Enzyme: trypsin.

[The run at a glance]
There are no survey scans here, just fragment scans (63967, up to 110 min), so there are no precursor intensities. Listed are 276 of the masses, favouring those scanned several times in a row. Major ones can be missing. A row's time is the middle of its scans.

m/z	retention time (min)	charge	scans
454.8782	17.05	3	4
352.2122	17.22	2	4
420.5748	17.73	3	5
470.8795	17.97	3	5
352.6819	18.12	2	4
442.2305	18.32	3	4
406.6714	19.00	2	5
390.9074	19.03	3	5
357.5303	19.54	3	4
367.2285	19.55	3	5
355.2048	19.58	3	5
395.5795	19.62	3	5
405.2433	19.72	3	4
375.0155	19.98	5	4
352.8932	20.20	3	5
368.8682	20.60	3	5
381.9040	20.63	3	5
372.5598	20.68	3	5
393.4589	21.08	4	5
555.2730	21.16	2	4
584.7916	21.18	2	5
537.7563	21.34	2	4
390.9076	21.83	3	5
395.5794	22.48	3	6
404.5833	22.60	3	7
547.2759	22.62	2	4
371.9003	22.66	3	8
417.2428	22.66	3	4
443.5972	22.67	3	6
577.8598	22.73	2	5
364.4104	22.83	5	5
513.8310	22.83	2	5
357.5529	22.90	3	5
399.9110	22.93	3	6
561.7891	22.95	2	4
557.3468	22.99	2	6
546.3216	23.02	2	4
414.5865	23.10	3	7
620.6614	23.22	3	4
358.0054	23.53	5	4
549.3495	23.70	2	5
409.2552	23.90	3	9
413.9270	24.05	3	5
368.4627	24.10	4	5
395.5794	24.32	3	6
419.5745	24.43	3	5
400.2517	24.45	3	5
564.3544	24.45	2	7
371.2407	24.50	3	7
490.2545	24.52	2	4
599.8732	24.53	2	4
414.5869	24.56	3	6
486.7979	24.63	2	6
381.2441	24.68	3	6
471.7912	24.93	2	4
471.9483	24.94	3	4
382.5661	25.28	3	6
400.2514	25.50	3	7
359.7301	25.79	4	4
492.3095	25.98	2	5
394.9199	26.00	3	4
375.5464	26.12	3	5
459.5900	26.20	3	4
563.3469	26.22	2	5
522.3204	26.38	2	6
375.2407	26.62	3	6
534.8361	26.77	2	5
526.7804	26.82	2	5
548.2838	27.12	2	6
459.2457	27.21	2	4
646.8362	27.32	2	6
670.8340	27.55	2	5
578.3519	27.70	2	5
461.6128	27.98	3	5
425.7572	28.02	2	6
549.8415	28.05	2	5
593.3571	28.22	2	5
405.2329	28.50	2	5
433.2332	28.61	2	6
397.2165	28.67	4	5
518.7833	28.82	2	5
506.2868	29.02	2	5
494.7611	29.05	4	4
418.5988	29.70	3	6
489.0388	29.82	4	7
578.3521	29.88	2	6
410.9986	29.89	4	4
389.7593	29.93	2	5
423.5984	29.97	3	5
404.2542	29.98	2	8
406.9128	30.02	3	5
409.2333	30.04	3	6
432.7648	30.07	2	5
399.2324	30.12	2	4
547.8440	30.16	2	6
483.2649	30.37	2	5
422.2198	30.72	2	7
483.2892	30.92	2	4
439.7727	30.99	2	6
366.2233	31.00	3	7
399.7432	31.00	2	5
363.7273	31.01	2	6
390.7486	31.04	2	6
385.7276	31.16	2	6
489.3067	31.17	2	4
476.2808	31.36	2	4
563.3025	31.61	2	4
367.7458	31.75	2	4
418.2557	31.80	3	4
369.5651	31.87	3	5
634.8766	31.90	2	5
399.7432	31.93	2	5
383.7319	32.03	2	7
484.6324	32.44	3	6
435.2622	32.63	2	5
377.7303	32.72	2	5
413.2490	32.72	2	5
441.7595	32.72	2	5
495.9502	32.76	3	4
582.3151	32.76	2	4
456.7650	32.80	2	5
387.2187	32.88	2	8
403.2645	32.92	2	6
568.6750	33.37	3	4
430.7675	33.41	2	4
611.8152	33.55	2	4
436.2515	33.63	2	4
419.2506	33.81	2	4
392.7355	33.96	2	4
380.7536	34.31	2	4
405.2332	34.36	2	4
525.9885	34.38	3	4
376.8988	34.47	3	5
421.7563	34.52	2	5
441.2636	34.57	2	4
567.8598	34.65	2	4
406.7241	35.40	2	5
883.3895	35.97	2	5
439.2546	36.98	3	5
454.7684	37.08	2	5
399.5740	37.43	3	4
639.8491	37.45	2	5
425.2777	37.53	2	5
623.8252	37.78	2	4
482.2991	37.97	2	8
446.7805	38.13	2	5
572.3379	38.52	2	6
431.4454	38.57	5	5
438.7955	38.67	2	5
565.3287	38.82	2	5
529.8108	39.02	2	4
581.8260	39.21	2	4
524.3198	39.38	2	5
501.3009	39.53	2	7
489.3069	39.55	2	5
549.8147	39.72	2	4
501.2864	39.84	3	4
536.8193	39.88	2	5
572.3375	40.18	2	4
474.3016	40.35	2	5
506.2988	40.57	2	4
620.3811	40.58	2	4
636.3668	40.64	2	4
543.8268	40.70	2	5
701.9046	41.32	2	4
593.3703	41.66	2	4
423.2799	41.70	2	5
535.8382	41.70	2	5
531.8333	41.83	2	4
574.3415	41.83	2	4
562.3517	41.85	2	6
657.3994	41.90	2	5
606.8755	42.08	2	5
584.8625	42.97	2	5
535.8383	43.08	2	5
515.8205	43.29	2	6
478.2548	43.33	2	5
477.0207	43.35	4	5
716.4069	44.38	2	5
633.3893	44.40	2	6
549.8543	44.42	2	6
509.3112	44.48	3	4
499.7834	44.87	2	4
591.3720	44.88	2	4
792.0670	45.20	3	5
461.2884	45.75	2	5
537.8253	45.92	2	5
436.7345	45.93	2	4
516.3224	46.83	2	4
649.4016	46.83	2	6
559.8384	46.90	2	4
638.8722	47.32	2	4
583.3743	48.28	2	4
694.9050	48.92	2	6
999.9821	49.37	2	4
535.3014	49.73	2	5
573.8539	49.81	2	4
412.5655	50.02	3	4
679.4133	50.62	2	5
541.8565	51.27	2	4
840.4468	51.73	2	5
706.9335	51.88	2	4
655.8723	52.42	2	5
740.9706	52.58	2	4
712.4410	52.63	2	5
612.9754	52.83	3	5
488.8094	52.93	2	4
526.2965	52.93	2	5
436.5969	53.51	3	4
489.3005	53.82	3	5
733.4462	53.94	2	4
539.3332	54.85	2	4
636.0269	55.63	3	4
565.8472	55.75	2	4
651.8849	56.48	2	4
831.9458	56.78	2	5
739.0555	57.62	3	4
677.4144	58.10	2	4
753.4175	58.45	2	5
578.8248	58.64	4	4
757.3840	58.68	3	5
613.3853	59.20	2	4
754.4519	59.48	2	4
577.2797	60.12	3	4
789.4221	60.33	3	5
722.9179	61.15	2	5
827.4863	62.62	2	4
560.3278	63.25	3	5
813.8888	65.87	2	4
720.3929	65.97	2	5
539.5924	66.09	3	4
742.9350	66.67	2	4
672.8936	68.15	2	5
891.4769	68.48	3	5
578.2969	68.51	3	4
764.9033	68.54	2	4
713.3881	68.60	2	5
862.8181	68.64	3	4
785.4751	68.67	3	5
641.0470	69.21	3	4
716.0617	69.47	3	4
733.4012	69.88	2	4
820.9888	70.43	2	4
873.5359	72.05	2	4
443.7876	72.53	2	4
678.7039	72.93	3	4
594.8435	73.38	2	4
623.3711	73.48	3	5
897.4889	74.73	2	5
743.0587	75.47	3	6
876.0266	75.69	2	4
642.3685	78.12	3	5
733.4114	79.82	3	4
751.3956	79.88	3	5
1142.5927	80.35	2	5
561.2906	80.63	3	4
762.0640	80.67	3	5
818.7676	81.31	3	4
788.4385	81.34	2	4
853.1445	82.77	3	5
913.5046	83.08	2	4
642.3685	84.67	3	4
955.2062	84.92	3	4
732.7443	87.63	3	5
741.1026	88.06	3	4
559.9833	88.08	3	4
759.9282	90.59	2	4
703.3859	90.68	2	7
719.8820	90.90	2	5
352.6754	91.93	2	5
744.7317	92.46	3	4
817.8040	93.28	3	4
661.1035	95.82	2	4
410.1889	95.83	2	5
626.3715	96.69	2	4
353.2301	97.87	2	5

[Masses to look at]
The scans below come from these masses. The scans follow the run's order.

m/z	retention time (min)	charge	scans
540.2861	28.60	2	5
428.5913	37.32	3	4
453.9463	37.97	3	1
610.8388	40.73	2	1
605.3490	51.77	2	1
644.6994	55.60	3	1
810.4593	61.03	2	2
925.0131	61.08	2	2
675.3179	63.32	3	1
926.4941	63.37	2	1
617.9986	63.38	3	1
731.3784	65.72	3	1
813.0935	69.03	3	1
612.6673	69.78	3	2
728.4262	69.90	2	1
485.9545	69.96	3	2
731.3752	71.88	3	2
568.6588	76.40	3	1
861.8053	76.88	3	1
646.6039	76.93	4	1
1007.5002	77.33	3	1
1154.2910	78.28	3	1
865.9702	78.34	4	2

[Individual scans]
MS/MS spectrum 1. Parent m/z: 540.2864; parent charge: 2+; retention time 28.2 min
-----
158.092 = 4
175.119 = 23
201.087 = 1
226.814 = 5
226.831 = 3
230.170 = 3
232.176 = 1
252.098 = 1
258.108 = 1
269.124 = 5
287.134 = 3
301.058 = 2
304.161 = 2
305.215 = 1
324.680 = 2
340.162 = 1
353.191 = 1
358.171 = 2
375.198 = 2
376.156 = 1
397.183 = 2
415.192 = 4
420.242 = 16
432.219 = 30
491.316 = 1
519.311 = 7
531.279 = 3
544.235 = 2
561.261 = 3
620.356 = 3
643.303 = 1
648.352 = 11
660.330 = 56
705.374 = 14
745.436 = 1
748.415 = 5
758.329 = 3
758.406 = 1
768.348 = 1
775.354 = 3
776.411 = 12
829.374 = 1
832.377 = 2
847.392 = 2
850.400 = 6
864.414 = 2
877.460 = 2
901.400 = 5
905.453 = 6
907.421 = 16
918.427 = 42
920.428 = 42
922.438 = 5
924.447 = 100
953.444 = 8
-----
Fragment assignments: 660.330 is y6 | 432.219 is y4 | 175.119 is y1 | 420.242 is b1 | 705.374 is b4 | 776.411 is b5 | 648.352 is b3 | 519.311 is b2 | 905.453 is b6 | 748.415 is a5 | 158.092 is y1-17 | 415.192 is y4-17 | 287.134 is y2-17 | 561.261 is y5 | 531.279 is precursor-18(2+) | 620.356 is a3 | 877.460 is a6 | 544.235 is y5-17 | 304.161 is y2 | 358.171 is y3-17 | 375.198 is y3 | 258.108 is int. EGA | 201.087 is int. AE | 758.406 is b5-18 | 491.316 is a2 | 643.303 is y6-17 | 305.215 is intact tag
Plausible peptides:
* [+304.2071]-DVEGAER (99%)

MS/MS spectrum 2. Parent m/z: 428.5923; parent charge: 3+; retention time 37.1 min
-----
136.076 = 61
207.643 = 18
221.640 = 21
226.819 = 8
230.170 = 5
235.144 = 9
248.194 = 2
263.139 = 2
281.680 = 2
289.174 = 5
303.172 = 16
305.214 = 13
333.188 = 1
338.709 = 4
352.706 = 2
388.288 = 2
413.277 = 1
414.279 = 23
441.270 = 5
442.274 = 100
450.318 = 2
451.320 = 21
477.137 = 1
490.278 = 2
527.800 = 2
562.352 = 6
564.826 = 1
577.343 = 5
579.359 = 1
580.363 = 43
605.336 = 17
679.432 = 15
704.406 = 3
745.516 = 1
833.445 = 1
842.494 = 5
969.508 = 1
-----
Fragment assignments: none
Plausible peptides: not identified

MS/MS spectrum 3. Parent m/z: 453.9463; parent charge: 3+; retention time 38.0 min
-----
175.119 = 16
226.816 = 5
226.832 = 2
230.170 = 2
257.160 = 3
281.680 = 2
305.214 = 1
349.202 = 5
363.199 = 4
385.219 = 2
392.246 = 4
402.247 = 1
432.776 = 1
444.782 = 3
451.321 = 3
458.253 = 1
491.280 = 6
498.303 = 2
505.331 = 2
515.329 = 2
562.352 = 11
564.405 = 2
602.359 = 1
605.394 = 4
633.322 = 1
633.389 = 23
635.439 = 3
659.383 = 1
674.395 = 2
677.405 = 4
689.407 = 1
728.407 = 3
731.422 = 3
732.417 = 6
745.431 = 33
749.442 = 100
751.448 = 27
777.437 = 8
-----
Fragment assignments: 491.280 is b2 | 363.199 is b4(2+) | 451.321 is y1 | 635.439 is y3 | 564.405 is y2 | 305.214 is intact tag
Plausible peptides:
* [+304.2071]-EGPHAIK[+304.2071] (65%)

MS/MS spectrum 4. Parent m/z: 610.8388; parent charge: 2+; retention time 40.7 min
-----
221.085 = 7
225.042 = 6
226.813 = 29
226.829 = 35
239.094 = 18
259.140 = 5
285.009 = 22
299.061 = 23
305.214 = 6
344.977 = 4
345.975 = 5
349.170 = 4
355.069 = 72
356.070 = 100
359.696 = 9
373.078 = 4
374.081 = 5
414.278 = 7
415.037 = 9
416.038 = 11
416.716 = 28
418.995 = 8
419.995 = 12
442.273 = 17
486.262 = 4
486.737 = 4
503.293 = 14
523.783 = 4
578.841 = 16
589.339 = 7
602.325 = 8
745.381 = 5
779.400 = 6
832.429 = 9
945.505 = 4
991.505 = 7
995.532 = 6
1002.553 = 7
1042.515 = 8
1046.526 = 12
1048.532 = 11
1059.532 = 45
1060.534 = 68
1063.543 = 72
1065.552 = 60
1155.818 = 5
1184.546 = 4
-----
Fragment assignments: 416.716 is b4(2+) | 442.273 is b1 | 503.293 is y4 | 832.429 is b4 | 602.325 is precursor-17(2+) | 589.339 is b2 | 414.278 is a1 | 779.400 is y6 | 305.214 is intact tag | 259.140 is y2-17 | 945.505 is b5 | 523.783 is b6(2+) | 486.262 is y4-17
Plausible peptides:
* [+304.2071]-HFENLTR (90%)

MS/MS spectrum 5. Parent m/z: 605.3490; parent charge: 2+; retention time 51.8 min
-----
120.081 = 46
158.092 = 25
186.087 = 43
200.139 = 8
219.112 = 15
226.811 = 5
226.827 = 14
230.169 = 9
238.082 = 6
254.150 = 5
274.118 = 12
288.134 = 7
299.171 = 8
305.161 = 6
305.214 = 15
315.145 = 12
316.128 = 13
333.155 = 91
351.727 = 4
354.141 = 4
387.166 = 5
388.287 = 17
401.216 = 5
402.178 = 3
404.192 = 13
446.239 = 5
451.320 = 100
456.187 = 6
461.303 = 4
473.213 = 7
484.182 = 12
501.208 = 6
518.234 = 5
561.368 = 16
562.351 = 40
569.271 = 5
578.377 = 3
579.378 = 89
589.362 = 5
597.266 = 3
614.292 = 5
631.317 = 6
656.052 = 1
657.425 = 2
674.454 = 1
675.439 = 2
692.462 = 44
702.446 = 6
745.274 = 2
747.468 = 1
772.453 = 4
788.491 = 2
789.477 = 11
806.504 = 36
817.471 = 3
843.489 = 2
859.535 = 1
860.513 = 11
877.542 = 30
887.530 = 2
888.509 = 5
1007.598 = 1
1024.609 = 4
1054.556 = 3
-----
Fragment assignments: 451.320 is y1 | 333.155 is b3 | 579.378 is y2 | 120.081 is immonium F | 692.462 is y3 | 186.087 is b2 | 562.351 is y2-17 | 806.504 is y4 | 877.542 is y5 | 158.092 is a2 | 561.368 is y2-18 | 219.112 is int. AF | 305.214 is intact tag | 404.192 is b4 | 316.128 is b3-17 | 315.145 is b3-18 | 789.477 is y4-17 | 860.513 is y5-17 | 299.171 is int. ANL | 631.317 is b6 | 501.208 is b5-17 | 305.161 is a3 | 518.234 is b5 | 614.292 is b6-17 | 446.239 is int. FANL | 387.166 is b4-17 | 1024.609 is y6 | 675.439 is y3-17 | 788.491 is y4-18 | 674.454 is y3-18
Plausible peptides:
* NAFANLQK[+304.2071] (99%)

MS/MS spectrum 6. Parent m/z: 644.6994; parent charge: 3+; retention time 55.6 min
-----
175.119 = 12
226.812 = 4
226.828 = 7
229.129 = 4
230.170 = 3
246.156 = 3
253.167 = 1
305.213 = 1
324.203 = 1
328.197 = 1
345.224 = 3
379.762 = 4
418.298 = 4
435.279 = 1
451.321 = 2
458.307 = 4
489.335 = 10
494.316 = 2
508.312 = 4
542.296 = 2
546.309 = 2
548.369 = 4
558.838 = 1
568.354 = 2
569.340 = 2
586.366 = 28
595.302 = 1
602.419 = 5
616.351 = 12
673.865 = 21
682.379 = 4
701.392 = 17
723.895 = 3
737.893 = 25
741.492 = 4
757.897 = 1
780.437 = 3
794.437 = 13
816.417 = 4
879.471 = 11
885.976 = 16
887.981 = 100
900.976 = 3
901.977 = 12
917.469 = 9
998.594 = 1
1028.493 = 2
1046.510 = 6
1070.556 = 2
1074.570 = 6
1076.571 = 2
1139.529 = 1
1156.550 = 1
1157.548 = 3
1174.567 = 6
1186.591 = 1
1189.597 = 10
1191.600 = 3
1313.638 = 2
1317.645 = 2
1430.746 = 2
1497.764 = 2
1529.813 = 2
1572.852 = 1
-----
Fragment assignments: 586.366 is y5 | 737.893 is b10(2+) | 673.865 is b9(2+) | 701.392 is y6 | 794.437 is b11(2+) | 175.119 is y1 | 616.351 is b8(2+) | 489.335 is b2 | 917.469 is y8 | 1174.567 is y10 | 1046.510 is y9 | 602.419 is b3 | 379.762 is b4(2+) | 418.298 is b1 | 816.417 is y7 | 229.129 is y2-17 | 741.492 is b4-17 | 508.312 is b6(2+) | 458.307 is y4 | 345.224 is y3 | 1157.548 is y10-17 | 246.156 is y2 | 1497.764 is y13-17 | 1313.638 is y11-17 | 569.340 is y5-17 | 1028.493 is y9-18 | 1156.550 is y10-18 | 757.897 is y13(2+) | 305.213 is intact tag | 558.838 is b7(2+) | 328.197 is y3-17 | 435.279 is b5-17(2+) | 998.594 is b6-17
Plausible peptides:
* [+304.2071]-LALRQETDDQLVAR (99%)

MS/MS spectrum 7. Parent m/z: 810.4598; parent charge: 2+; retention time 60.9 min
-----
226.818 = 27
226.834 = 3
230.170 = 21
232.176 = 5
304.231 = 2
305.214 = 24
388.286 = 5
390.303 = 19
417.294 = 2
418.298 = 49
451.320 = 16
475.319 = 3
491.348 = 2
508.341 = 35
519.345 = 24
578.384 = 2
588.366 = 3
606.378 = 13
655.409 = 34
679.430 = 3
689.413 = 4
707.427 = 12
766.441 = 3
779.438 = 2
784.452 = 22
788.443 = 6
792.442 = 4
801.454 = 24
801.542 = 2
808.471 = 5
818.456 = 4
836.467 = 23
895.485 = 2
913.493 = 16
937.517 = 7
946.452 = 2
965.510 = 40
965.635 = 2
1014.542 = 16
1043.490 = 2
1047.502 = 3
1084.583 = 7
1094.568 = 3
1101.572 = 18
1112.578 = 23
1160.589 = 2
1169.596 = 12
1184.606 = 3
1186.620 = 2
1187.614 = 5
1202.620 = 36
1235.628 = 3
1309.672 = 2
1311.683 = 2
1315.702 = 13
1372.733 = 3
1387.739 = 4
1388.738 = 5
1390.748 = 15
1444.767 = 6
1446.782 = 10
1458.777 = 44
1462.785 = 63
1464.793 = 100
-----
Fragment assignments: 418.298 is b1 | 965.510 is b6 | 1202.620 is y8 | 508.341 is y2 | 655.409 is y3 | 305.214 is intact tag | 519.345 is b2 | 801.454 is precursor-18(2+) | 836.467 is b5 | 1112.578 is b7 | 784.452 is y4 | 390.303 is a1 | 1101.572 is y7 | 1014.542 is y6 | 913.493 is y5 | 451.320 is y1 | 606.378 is b3 | 707.427 is b4 | 1169.596 is b8 | 1084.583 is a7 | 937.517 is a6 | 808.471 is a5 | 818.456 is b5-18 | 689.413 is b4-18 | 766.441 is y4-18 | 679.430 is a4 | 588.366 is b3-18 | 1094.568 is b7-18 | 1184.606 is y8-18 | 895.485 is y5-18 | 578.384 is a3 | 491.348 is a2
Plausible peptides:
* [+304.2071]-LTSTEEFGK[+304.2071] (99%)

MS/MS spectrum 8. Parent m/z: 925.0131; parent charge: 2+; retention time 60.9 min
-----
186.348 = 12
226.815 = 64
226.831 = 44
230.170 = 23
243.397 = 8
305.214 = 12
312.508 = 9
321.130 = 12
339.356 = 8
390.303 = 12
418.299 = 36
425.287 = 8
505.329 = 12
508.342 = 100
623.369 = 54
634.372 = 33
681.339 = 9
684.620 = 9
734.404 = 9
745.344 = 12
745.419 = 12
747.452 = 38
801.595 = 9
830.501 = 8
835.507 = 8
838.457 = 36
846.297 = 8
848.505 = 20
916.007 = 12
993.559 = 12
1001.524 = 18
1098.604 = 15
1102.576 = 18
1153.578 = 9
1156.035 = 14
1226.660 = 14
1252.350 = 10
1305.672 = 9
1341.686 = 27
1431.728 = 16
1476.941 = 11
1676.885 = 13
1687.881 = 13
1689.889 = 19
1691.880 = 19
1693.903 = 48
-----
Fragment assignments: 508.342 is y2 | 623.369 is y3 | 747.452 is b4 | 838.457 is y5 | 418.299 is b1 | 634.372 is b3 | 1341.686 is b9 | 848.505 is b5 | 1001.524 is y6 | 1102.576 is y7 | 1431.728 is y10 | 1098.604 is b7 | 1226.660 is b8 | 505.329 is b2 | 916.007 is precursor-18(2+) | 993.559 is b6-18 | 390.303 is a1 | 305.214 is intact tag | 734.404 is y4-17 | 830.501 is b5-18
Plausible peptides:
* [+304.2071]-LSEITYSQN[+0.9840]GK[+304.2071] (99%)

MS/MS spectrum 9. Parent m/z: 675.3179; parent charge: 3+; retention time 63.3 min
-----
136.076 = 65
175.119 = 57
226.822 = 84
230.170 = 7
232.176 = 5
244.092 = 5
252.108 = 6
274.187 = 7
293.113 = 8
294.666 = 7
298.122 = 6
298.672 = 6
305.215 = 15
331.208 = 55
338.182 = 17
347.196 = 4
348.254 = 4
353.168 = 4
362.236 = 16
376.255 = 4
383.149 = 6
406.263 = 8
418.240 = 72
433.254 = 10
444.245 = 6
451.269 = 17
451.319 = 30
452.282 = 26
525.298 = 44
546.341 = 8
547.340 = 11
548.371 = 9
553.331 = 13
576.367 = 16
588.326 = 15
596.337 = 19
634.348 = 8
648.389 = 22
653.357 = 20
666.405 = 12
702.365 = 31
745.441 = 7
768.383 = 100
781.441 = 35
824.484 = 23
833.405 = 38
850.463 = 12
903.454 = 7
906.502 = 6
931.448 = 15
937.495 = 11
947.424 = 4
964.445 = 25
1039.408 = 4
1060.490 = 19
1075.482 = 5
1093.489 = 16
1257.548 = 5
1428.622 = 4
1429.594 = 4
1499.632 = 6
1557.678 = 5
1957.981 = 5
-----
Fragment assignments: 768.383 is b5 | 136.076 is immonium Y | 175.119 is y1 | 525.298 is b2 | 833.405 is y6 | 702.365 is y5 | 964.445 is y7 | 653.357 is b4 | 1060.490 is b7 | 596.337 is b3 | 451.269 is y3 | 338.182 is y2 | 1093.489 is y8 | 362.236 is b1 | 588.326 is y4 | 931.448 is b6 | 305.215 is intact tag | 433.254 is y3-18 | 293.113 is int. YE | 294.666 is y4(2+) | 903.454 is a6 | 252.108 is int. NH | 383.149 is int. MNH | 1499.632 is y12 | 1075.482 is y8-18 | 244.092 is int. AGD | 947.424 is y7-17
Plausible peptides:
* [+304.2071]-GYAGDYEMMNHLYR (99%)

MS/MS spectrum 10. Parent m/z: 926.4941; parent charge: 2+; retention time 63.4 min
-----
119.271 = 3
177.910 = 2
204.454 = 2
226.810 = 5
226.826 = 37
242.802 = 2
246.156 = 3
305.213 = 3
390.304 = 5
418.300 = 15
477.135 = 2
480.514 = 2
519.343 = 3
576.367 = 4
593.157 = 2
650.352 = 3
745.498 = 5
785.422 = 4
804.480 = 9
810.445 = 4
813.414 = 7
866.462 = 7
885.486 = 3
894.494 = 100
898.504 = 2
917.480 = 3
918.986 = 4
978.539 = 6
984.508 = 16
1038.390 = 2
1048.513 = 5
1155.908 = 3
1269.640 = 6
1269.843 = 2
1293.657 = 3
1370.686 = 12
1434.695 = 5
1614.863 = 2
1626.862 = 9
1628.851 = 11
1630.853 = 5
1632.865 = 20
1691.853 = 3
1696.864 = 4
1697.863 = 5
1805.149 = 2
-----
Fragment assignments: 894.494 is precursor-64(2+) | 984.508 is y10-64 | 418.300 is b1 | 1370.686 is y14-64 | 804.480 is b5 | 978.539 is b7 | 1269.640 is y13-64 | 1048.513 is y10 | 1434.695 is y14 | 390.304 is a1 | 576.367 is b3 | 810.445 is y8-64 | 305.213 is intact tag | 1293.657 is b10 | 246.156 is y2 | 519.343 is b2 | 917.480 is precursor-18(2+)
Plausible peptides:
* [+304.2071]-ITGIDSSPAM[+15.9949]IAEAR (99%)

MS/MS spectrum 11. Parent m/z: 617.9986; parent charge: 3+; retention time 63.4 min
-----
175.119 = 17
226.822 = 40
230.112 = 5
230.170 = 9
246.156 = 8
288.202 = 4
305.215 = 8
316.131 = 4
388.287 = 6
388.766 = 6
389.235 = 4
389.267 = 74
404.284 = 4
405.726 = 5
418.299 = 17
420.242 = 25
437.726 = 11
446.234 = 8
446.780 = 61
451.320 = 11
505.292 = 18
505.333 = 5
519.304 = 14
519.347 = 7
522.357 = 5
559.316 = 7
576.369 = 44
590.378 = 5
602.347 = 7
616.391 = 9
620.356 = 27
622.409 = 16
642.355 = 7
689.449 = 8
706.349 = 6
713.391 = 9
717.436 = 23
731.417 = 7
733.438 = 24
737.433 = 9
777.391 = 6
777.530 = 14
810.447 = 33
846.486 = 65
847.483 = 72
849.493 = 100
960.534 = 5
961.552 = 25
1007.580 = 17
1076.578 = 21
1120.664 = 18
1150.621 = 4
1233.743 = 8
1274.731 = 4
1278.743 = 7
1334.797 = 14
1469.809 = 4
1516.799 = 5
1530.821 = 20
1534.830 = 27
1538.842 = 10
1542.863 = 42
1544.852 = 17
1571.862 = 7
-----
The same neutral mass as scan 10, in a different charge state and at about the same time. The peaks in common include scan 10's b1, b2, b3 and y2.
Fragment assignments: 576.369 is b3 | 810.447 is y8-64 | 418.299 is b1 | 175.119 is y1 | 437.726 is y8(2+) | 713.391 is y7-64 | 689.449 is b4 | 246.156 is y2 | 446.234 is y4 | 305.215 is intact tag | 559.316 is y5 | 519.347 is b2 | 642.355 is y6-64 | 777.391 is y7 | 706.349 is y6 | 960.534 is b7-18 | 405.726 is y8-64(2+)
Plausible peptides:
* [+304.2071]-ITGIDSSPAM[+15.9949]IAEAR (90%)
Likely also present: [+304.2071]-DVTIIDDGK[+304.2071]LR/3 at m/z 618.37, with 288.202 is y2 | 620.356 is b3 | 733.438 is b4 | 777.530 is y4 | 961.552 is b6 | 1007.580 is y6 | 1076.578 is b7 | 1120.664 is y7 | 1233.743 is y8 | 1334.797 is y9

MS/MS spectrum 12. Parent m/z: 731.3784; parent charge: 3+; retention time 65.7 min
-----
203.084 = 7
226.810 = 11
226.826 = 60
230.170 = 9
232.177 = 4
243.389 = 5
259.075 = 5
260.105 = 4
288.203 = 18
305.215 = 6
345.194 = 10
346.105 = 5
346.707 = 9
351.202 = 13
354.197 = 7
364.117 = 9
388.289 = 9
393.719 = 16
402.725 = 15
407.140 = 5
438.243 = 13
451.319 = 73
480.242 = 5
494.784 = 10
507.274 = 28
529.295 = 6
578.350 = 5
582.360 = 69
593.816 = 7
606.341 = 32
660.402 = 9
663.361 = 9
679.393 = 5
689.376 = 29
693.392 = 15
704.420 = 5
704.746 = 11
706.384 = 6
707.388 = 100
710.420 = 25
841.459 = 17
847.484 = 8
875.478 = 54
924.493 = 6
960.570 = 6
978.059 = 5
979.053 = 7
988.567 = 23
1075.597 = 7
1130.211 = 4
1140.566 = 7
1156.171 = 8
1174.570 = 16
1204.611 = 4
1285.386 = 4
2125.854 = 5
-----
Fragment assignments: 707.388 is b4 | 451.319 is y1 | 582.360 is y2 | 875.478 is b6 | 606.341 is b3 | 689.376 is b4-18 | 507.274 is b2 | 710.420 is y3 | 988.567 is b7 | 841.459 is y4 | 693.392 is y3-17 | 364.117 is int. SEM[+15.9949] | 847.484 is a6 | 1140.566 is y7-64 | 1075.597 is b8 | 960.570 is a7 | 924.493 is y5-64 | 305.215 is intact tag | 407.140 is int. M[+15.9949]MQ | 679.393 is a4 | 346.105 is int. SEM[+15.9949]-18 | 578.350 is a3 | 260.105 is int. MQ
Plausible peptides:
* [+304.2071]-SDVTPALSEM[+15.9949]MQMK[+304.2071] (98%)

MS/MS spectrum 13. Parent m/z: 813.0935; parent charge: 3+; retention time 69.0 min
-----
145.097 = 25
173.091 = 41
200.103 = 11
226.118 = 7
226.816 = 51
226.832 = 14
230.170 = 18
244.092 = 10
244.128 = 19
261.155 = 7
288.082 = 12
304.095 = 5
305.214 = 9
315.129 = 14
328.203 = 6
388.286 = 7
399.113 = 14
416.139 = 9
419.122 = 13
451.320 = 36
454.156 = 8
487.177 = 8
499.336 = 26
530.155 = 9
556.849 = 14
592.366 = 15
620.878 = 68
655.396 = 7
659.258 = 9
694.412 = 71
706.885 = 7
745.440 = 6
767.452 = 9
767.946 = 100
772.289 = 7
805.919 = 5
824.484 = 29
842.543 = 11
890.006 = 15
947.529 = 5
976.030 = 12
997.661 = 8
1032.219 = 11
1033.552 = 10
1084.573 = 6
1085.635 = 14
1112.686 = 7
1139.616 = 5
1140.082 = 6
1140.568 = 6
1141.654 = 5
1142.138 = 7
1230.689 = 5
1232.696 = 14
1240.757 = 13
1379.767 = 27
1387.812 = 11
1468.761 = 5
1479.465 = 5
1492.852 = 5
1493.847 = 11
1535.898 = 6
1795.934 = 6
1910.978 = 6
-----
Fragment assignments: 767.946 is y8(2+) | 694.412 is y7(2+) | 620.878 is y6(2+) | 173.091 is b2 | 451.320 is y1 | 824.484 is y9(2+) | 499.336 is y3(2+) | 145.097 is a2 | 244.128 is b3 | 592.366 is y5(2+) | 890.006 is y10(2+) | 556.849 is y4(2+) | 315.129 is int. AQD | 1240.757 is y6 | 419.122 is int. DGDM | 288.082 is int. DGD | 976.030 is y12(2+) | 1387.812 is y7 | 200.103 is int. AQ | 1033.552 is y13(2+) | 244.092 is int. QD | 416.139 is int. QDGD | 659.258 is b7 | 305.214 is intact tag | 997.661 is y3 | 772.289 is b8-18 | 1112.686 is y4 | 226.118 is b3-18 | 304.095 is int. GDM | 947.529 is y11(2+)
Plausible peptides:
* TAAQDGDMIFFGADNK[+304.2071]K[+304.2071] (99%)

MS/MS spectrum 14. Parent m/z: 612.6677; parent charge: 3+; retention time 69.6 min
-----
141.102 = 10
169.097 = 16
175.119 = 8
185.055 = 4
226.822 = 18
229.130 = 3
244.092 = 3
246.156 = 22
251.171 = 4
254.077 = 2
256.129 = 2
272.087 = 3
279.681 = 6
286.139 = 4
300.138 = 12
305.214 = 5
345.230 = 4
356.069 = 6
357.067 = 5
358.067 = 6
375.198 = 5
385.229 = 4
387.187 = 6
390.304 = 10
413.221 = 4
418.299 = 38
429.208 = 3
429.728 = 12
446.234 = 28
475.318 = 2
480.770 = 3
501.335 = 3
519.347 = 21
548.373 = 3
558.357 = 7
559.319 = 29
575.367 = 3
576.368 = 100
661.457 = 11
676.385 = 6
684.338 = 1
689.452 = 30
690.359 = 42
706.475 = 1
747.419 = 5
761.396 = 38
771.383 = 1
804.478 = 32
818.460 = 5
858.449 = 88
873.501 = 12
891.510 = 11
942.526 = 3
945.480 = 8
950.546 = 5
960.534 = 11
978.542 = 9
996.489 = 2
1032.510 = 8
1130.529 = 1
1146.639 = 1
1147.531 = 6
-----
Compared with scan 10, this peptide measures about 15.99 Da lighter. The peaks in common include that scan's b1, b2, b3, b5, b7 and y2. Moved by the same mass: that scan's y10 to 1032.510.
Fragment assignments: 576.368 is b3 | 858.449 is y8 | 690.359 is y6 | 761.396 is y7 | 418.299 is b1 | 804.478 is b5 | 689.452 is b4 | 559.319 is y5 | 446.234 is y4 | 246.156 is y2 | 519.347 is b2 | 169.097 is int. PA | 300.138 is int. PAM | 873.501 is b6-18 | 429.728 is y8(2+) | 960.534 is b7-18 | 661.457 is a4 | 891.510 is b6 | 141.102 is int. PA-28 | 390.304 is a1 | 978.542 is b7 | 175.119 is y1 | 945.480 is y9 | 1032.510 is y10 | 558.357 is b3-18 | 387.187 is int. TGID | 1147.531 is y11 | 950.546 is a7 | 305.214 is intact tag | 375.198 is y3 | 413.221 is int. PAMI | 286.139 is int. GID | 501.335 is b2-18 | 429.208 is y4-17 | 229.130 is y2-17 | 548.373 is a3 | 256.129 is int. SPA | 1146.639 is b9
Plausible peptides:
* [+304.2071]-ITGIDSSPAMIAEAR (99%)

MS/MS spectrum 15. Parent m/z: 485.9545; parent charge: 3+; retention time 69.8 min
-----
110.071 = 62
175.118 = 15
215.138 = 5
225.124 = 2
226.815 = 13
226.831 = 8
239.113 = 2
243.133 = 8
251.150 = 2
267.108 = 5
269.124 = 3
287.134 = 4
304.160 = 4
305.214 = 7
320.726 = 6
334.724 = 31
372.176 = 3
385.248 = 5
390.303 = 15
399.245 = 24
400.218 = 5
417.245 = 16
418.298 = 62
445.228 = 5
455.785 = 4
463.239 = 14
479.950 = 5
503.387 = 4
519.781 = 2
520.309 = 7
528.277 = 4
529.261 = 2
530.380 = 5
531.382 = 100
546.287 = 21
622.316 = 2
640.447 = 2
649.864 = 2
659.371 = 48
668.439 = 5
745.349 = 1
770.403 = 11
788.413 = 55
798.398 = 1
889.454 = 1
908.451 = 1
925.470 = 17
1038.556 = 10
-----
Fragment assignments: 531.382 is b2 | 418.298 is b1 | 110.071 is immonium H | 788.413 is y6 | 659.371 is y5 | 334.724 is b3(2+) | 399.245 is b4(2+) | 546.287 is y4 | 925.470 is y7 | 417.245 is y3 | 175.118 is y1 | 390.303 is a1 | 463.239 is y7(2+) | 770.403 is y6-18 | 1038.556 is y8 | 243.133 is int. EL | 305.214 is intact tag | 520.309 is b6(2+) | 267.108 is int. HE | 215.138 is int. EL-28 | 668.439 is b3 | 479.950 is precursor-18(3+) | 400.218 is y3-17 | 503.387 is a2 | 528.277 is y4-18 | 455.785 is b5(2+) | 287.134 is y2-17 | 304.160 is y2 | 372.176 is int. ELE | 225.124 is int. EL-18 | 251.150 is int. LH | 519.781 is y8(2+) | 529.261 is y4-17 | 239.113 is int. HE-28 | 640.447 is a3 | 908.451 is y7-17
Plausible peptides:
* [+304.2071]-ILHELELER (99%)

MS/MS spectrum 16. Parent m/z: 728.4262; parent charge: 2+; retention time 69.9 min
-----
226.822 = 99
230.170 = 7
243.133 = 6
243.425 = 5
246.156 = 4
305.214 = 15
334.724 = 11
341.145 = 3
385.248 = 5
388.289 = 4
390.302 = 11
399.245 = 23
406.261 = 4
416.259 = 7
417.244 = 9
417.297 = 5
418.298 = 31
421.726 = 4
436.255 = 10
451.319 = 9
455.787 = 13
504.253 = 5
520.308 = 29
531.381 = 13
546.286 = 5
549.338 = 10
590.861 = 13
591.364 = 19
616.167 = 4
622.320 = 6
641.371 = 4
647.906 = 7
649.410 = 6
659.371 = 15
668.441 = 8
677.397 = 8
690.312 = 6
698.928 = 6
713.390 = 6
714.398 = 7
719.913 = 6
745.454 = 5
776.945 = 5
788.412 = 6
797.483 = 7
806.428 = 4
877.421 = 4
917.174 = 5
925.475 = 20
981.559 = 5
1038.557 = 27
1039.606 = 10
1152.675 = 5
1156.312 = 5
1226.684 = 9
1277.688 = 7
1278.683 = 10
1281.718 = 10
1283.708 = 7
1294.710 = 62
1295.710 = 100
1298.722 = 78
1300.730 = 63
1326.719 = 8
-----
Same neutral mass as scan 15, in a different charge state and at about the same time. The peaks in common include scan 15's b5(2+), b6(2+), y3, y4, y5, y6, y7 and y8.
Fragment assignments: 418.298 is b1 | 520.308 is b6(2+) | 1038.557 is y8 | 399.245 is b4(2+) | 925.475 is y7 | 305.214 is intact tag | 659.371 is y5 | 531.381 is b2 | 455.787 is b5(2+) | 390.302 is a1 | 1039.606 is b6 | 417.244 is y3 | 668.441 is b3 | 797.483 is b4 | 719.913 is precursor-17(2+) | 788.412 is y6 | 546.286 is y4 | 641.371 is b8(2+)
Plausible peptides:
* [+304.2071]-ILHELELER (99%)

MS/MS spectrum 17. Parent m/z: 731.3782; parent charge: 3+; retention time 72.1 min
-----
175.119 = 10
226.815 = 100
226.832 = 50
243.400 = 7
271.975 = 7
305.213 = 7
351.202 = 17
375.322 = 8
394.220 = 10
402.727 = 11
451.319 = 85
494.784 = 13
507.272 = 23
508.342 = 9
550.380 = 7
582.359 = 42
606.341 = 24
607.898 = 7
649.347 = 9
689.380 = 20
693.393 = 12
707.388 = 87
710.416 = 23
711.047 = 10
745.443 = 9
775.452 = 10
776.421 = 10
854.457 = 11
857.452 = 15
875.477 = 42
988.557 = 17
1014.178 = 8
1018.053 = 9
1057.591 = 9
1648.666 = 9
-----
The same precursor as scan 12, but 6 min later. A modification may sit on another residue here, which would move the fragments between the two sites. Recurring here: scan 12's b2, b3, b4, b6, b7, y1, y2 and y3.
Fragment assignments: 707.388 is b4 | 451.319 is y1 | 875.477 is b6 | 582.359 is y2 | 606.341 is b3 | 507.272 is b2 | 710.416 is y3 | 689.380 is b4-18 | 988.557 is b7 | 857.452 is y4 | 693.393 is y3-17 | 1057.591 is b8-18 | 305.213 is intact tag
Plausible peptides:
* [+304.2071]-SDVTPALSEMM[+15.9949]QMK[+304.2071] (95%)

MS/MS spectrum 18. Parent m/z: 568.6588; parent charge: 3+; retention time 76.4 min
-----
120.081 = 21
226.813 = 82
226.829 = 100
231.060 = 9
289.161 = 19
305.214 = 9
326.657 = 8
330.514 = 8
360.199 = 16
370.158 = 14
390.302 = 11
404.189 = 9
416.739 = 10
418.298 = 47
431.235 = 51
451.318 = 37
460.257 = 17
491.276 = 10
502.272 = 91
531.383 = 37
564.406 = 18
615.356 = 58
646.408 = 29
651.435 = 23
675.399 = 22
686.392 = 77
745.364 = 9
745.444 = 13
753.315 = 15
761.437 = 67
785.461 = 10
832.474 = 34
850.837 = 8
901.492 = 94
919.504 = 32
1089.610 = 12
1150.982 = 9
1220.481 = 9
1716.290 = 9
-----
Fragment assignments: 901.492 is b6-18 | 502.272 is y5 | 686.392 is y7 | 761.437 is b4 | 615.356 is y6 | 431.235 is y4 | 418.298 is b1 | 531.383 is b2 | 832.474 is b5 | 919.504 is b6 | 646.408 is b3 | 289.161 is y2 | 360.199 is y3 | 1089.610 is b8 | 390.302 is a1 | 785.461 is y8 | 305.214 is intact tag | 231.060 is int. DN[+0.9840]
Plausible peptides:
* [+304.2071]-IIDN[+0.9840]ASVAIAAANR (99%)

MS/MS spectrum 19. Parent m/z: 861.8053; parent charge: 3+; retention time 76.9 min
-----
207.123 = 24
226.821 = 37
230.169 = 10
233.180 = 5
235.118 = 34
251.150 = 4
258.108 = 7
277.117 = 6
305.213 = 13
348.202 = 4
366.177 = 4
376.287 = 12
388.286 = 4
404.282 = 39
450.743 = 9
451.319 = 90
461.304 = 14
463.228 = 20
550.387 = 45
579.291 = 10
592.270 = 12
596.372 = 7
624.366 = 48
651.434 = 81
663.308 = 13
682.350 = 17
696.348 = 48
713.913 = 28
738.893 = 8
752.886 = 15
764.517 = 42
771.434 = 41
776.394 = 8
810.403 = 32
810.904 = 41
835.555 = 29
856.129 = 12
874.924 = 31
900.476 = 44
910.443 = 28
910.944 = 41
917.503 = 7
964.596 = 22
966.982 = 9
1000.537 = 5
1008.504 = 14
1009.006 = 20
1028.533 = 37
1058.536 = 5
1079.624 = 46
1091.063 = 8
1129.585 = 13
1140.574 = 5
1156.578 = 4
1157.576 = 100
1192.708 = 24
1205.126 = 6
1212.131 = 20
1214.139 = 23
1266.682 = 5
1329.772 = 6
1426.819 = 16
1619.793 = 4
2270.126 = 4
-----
Fragment assignments: 1157.576 is b7 | 451.319 is y1 | 651.434 is y3 | 624.366 is b3 | 696.348 is b9(2+) | 1079.624 is y7 | 550.387 is y2 | 900.476 is b5 | 764.517 is y4 | 771.434 is b4 | 910.944 is b13(2+) 13C | 810.904 is b11(2+) 13C | 404.282 is b1 | 1028.533 is b6 | 235.118 is int. PH | 810.403 is b11(2+) | 874.924 is b12(2+) | 835.555 is y5 | 713.913 is y10(2+) | 910.443 is b13(2+) | 1192.708 is y8 | 207.123 is int. PH-28 | 964.596 is y6 | 463.228 is int. PHLD | 1009.006 is b15-18(2+) 13C | 1426.819 is y10 | 752.886 is b10(2+) | 461.304 is b2 | 1008.504 is b15-18(2+) | 1129.585 is a7 | 305.213 is intact tag | 663.308 is int. PHLDEA | 856.129 is precursor-17(3+) | 592.270 is int. PHLDE | 376.287 is a1 | 966.982 is b14(2+) | 258.108 is int. EQ | 596.372 is a3 | 277.117 is int. FE | 1329.772 is y9 | 1000.537 is a6 | 1058.536 is b16-17(2+) | 348.202 is int. PHL | 366.177 is int. HLD | 1619.793 is b11 | 251.150 is int. HL
Plausible peptides:
* [+304.2071]-VGYFEQEPHLDEALTVK[+304.2071] (99%)

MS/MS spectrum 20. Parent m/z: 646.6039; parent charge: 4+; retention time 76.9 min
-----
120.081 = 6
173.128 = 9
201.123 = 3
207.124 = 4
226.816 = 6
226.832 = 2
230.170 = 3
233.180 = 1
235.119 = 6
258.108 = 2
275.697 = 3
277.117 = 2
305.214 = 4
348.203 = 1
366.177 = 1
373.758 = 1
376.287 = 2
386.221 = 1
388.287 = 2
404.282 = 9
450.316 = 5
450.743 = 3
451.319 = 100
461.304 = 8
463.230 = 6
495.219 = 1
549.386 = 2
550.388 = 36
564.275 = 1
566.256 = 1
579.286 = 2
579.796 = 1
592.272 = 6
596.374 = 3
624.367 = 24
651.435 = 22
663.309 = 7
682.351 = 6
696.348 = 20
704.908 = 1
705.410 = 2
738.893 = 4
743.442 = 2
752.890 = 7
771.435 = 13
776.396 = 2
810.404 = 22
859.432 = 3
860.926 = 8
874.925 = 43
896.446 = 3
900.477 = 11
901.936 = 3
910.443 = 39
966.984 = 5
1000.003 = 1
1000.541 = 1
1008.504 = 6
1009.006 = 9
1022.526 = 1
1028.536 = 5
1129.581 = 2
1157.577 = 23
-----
The same neutral mass as scan 19, in a different charge state and at about the same time. Recurring here: that scan's b10(2+), b11(2+), b12(2+), b13(2+), b14(2+), y1, y2 and y3.
Fragment assignments: 451.319 is y1 | 874.925 is b12(2+) | 910.443 is b13(2+) | 550.388 is y2 | 624.367 is b3 | 1157.577 is b7 | 810.404 is b11(2+) | 651.435 is y3 | 696.348 is b9(2+) | 771.435 is b4 | 900.477 is b5 | 1009.006 is b15-18(2+) 13C | 173.128 is int. TV-28 | 404.282 is b1 | 461.304 is b2 | 752.890 is b10(2+) | 663.309 is int. PHLDEA | 120.081 is immonium F | 1008.504 is b15-18(2+) | 235.119 is int. PH | 592.272 is int. PHLDE | 463.230 is int. PHLD | 1028.536 is b6 | 966.984 is b14(2+) | 305.214 is intact tag | 207.124 is int. PH-28 | 901.936 is b13-17(2+) | 596.374 is a3 | 275.697 is y2(2+) | 201.123 is int. TV | 277.117 is int. FE | 258.108 is int. EQ | 376.287 is a1 | 1129.581 is a7 | 743.442 is a4 | 705.410 is y10-18(2+) 13C | 704.908 is y10-18(2+) | 348.203 is int. PHL | 373.758 is y4-18(2+) | 1000.541 is a6 | 366.177 is int. HLD | 495.219 is int. HLDE
Plausible peptides:
* [+304.2071]-VGYFEQEPHLDEALTVK[+304.2071] (99%)

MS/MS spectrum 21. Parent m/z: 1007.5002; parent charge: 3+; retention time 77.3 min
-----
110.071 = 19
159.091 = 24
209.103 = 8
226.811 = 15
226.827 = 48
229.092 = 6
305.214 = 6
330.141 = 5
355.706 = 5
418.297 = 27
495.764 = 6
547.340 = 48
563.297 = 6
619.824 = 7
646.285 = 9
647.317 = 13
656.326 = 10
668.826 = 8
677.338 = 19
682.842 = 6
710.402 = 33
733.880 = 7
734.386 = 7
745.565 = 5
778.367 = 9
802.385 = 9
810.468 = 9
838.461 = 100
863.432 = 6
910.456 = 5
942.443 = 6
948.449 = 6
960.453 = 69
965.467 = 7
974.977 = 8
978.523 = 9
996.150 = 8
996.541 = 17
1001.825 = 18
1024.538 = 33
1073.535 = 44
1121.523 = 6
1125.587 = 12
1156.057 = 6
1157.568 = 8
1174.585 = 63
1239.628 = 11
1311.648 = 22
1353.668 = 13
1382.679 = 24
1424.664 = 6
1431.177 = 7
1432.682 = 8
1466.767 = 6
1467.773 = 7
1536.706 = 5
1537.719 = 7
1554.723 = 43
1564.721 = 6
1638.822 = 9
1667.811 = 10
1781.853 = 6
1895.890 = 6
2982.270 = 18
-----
Fragment assignments: 838.461 is b4 | 960.453 is y9 | 1174.585 is y11 | 547.340 is b2 | 1073.535 is y10 | 1554.723 is y15 | 710.402 is b3 | 1024.538 is b5 | 418.297 is b1 | 1382.679 is y13 | 159.091 is immonium W | 1311.648 is y12 | 110.071 is immonium H | 1001.825 is precursor-17(3+) | 996.541 is a5 | 647.317 is y12-18(2+) | 1353.668 is b8 | 1125.587 is b6 | 1239.628 is b7 | 656.326 is y12(2+) | 1667.811 is y16 | 646.285 is y6 | 802.385 is y7 | 810.468 is a4 | 209.103 is int. AH | 1157.568 is y11-17 | 965.467 is b14-18(2+) | 1537.719 is y15-18 13C | 1467.773 is b9 13C | 682.842 is y13-18(2+) | 948.449 is y18(2+) | 305.214 is intact tag | 942.443 is y9-18 | 1466.767 is b9 | 229.092 is int. NN | 1781.853 is y17 | 1895.890 is y18 | 1536.706 is y15-18 | 330.141 is int. TNN
Plausible peptides:
* [+304.2071]-LEYQWTNNIGDAHTIGTRPDNGML (99%)

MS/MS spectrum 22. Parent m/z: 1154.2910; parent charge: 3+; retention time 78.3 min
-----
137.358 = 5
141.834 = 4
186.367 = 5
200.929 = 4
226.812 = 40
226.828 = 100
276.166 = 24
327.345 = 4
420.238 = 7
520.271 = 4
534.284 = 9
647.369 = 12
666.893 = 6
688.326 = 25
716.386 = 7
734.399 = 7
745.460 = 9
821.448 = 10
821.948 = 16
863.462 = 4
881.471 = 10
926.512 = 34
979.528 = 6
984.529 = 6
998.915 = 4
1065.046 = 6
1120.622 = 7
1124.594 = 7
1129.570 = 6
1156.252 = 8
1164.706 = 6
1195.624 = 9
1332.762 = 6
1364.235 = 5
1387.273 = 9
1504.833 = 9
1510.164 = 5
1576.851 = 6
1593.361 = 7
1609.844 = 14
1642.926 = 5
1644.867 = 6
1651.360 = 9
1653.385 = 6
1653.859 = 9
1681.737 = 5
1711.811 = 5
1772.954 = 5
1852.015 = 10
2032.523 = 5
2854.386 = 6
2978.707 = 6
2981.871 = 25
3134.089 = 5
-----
Fragment assignments: 926.512 is y14(2+) | 688.326 is y6 | 276.166 is y2 | 821.948 is y12(2+) 13C | 1609.844 is b13 | 647.369 is b3 | 1852.015 is y14 | 881.471 is b5 | 821.448 is y12(2+) | 1504.833 is y11 | 534.284 is b2 | 1195.624 is b9 | 1387.273 is b21(2+) | 734.399 is b4 | 1593.361 is b25(2+) | 1120.622 is y7 | 420.238 is b1 | 716.386 is b4-18 | 666.893 is y9(2+) | 1332.762 is y9 | 1065.046 is b18(2+) | 1364.235 is y23(2+) | 863.462 is b5-18
Plausible peptides:
* [+304.2071]-DNISFGTGVTVVDPLHGDIVK[+304.2071]PAEDTR (99%)

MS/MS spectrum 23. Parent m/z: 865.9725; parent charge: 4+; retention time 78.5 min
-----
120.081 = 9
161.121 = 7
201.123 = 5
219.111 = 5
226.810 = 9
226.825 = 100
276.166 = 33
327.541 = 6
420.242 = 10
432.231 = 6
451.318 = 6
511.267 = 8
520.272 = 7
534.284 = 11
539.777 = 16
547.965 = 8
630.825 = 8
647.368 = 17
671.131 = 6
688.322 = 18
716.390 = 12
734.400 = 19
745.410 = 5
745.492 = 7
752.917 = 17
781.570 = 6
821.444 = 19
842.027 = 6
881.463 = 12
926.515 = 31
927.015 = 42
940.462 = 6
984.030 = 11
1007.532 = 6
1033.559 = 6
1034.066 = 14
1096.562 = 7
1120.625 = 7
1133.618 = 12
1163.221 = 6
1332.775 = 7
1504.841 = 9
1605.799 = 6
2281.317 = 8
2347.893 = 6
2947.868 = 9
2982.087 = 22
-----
The same neutral mass as scan 22, in a different charge state and at about the same time. Shared peaks include that scan's b5, y2, y6, y7, y9, y11, y12(2+) and y14(2+).
Fragment assignments: 927.015 is y14(2+) 13C | 276.166 is y2 | 926.515 is y14(2+) | 734.400 is b4 | 821.444 is y12(2+) | 688.322 is y6 | 647.368 is b3 | 752.917 is y11(2+) | 1034.066 is y16(2+) 13C | 716.390 is b4-18 | 881.463 is b5 | 1133.618 is y18(2+) | 534.284 is b2 | 984.030 is y15(2+) | 420.242 is b1 | 1504.841 is y11 | 120.081 is immonium F | 547.965 is y12(3+) | 1332.775 is y9 | 1096.562 is b8 | 1120.625 is y7 | 1007.532 is b17(2+) | 1033.559 is y16(2+) | 201.123 is int. IS
Plausible peptides:
* [+304.2071]-DNISFGTGVTVVDPLHGDIVK[+304.2071]PAEDTR (99%)

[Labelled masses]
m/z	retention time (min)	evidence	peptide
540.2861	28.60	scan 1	[+304.2071]-DVEGAER
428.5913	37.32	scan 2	unassigned
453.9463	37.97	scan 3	[+304.2071]-EGPHAIK[+304.2071] (uncertain)
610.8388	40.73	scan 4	[+304.2071]-HFENLTR
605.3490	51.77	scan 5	NAFANLQK[+304.2071]
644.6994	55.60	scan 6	[+304.2071]-LALRQETDDQLVAR
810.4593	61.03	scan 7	[+304.2071]-LTSTEEFGK[+304.2071]
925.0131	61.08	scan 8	[+304.2071]-LSEITYSQN[+0.9840]GK[+304.2071]
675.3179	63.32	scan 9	[+304.2071]-GYAGDYEMMNHLYR
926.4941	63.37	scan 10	[+304.2071]-ITGIDSSPAM[+15.9949]IAEAR
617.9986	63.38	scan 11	[+304.2071]-ITGIDSSPAM[+15.9949]IAEAR
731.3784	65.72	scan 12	[+304.2071]-SDVTPALSEM[+15.9949]MQMK[+304.2071]
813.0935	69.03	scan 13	TAAQDGDMIFFGADNK[+304.2071]K[+304.2071]
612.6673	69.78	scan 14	[+304.2071]-ITGIDSSPAMIAEAR
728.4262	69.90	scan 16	[+304.2071]-ILHELELER
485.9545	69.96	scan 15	[+304.2071]-ILHELELER
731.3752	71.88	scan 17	[+304.2071]-SDVTPALSEMM[+15.9949]QMK[+304.2071]
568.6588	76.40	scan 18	[+304.2071]-IIDN[+0.9840]ASVAIAAANR
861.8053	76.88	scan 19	[+304.2071]-VGYFEQEPHLDEALTVK[+304.2071]
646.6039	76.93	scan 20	[+304.2071]-VGYFEQEPHLDEALTVK[+304.2071]
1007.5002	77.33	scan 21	[+304.2071]-LEYQWTNNIGDAHTIGTRPDNGML
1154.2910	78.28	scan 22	[+304.2071]-DNISFGTGVTVVDPLHGDIVK[+304.2071]PAEDTR
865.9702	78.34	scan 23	[+304.2071]-DNISFGTGVTVVDPLHGDIVK[+304.2071]PAEDTR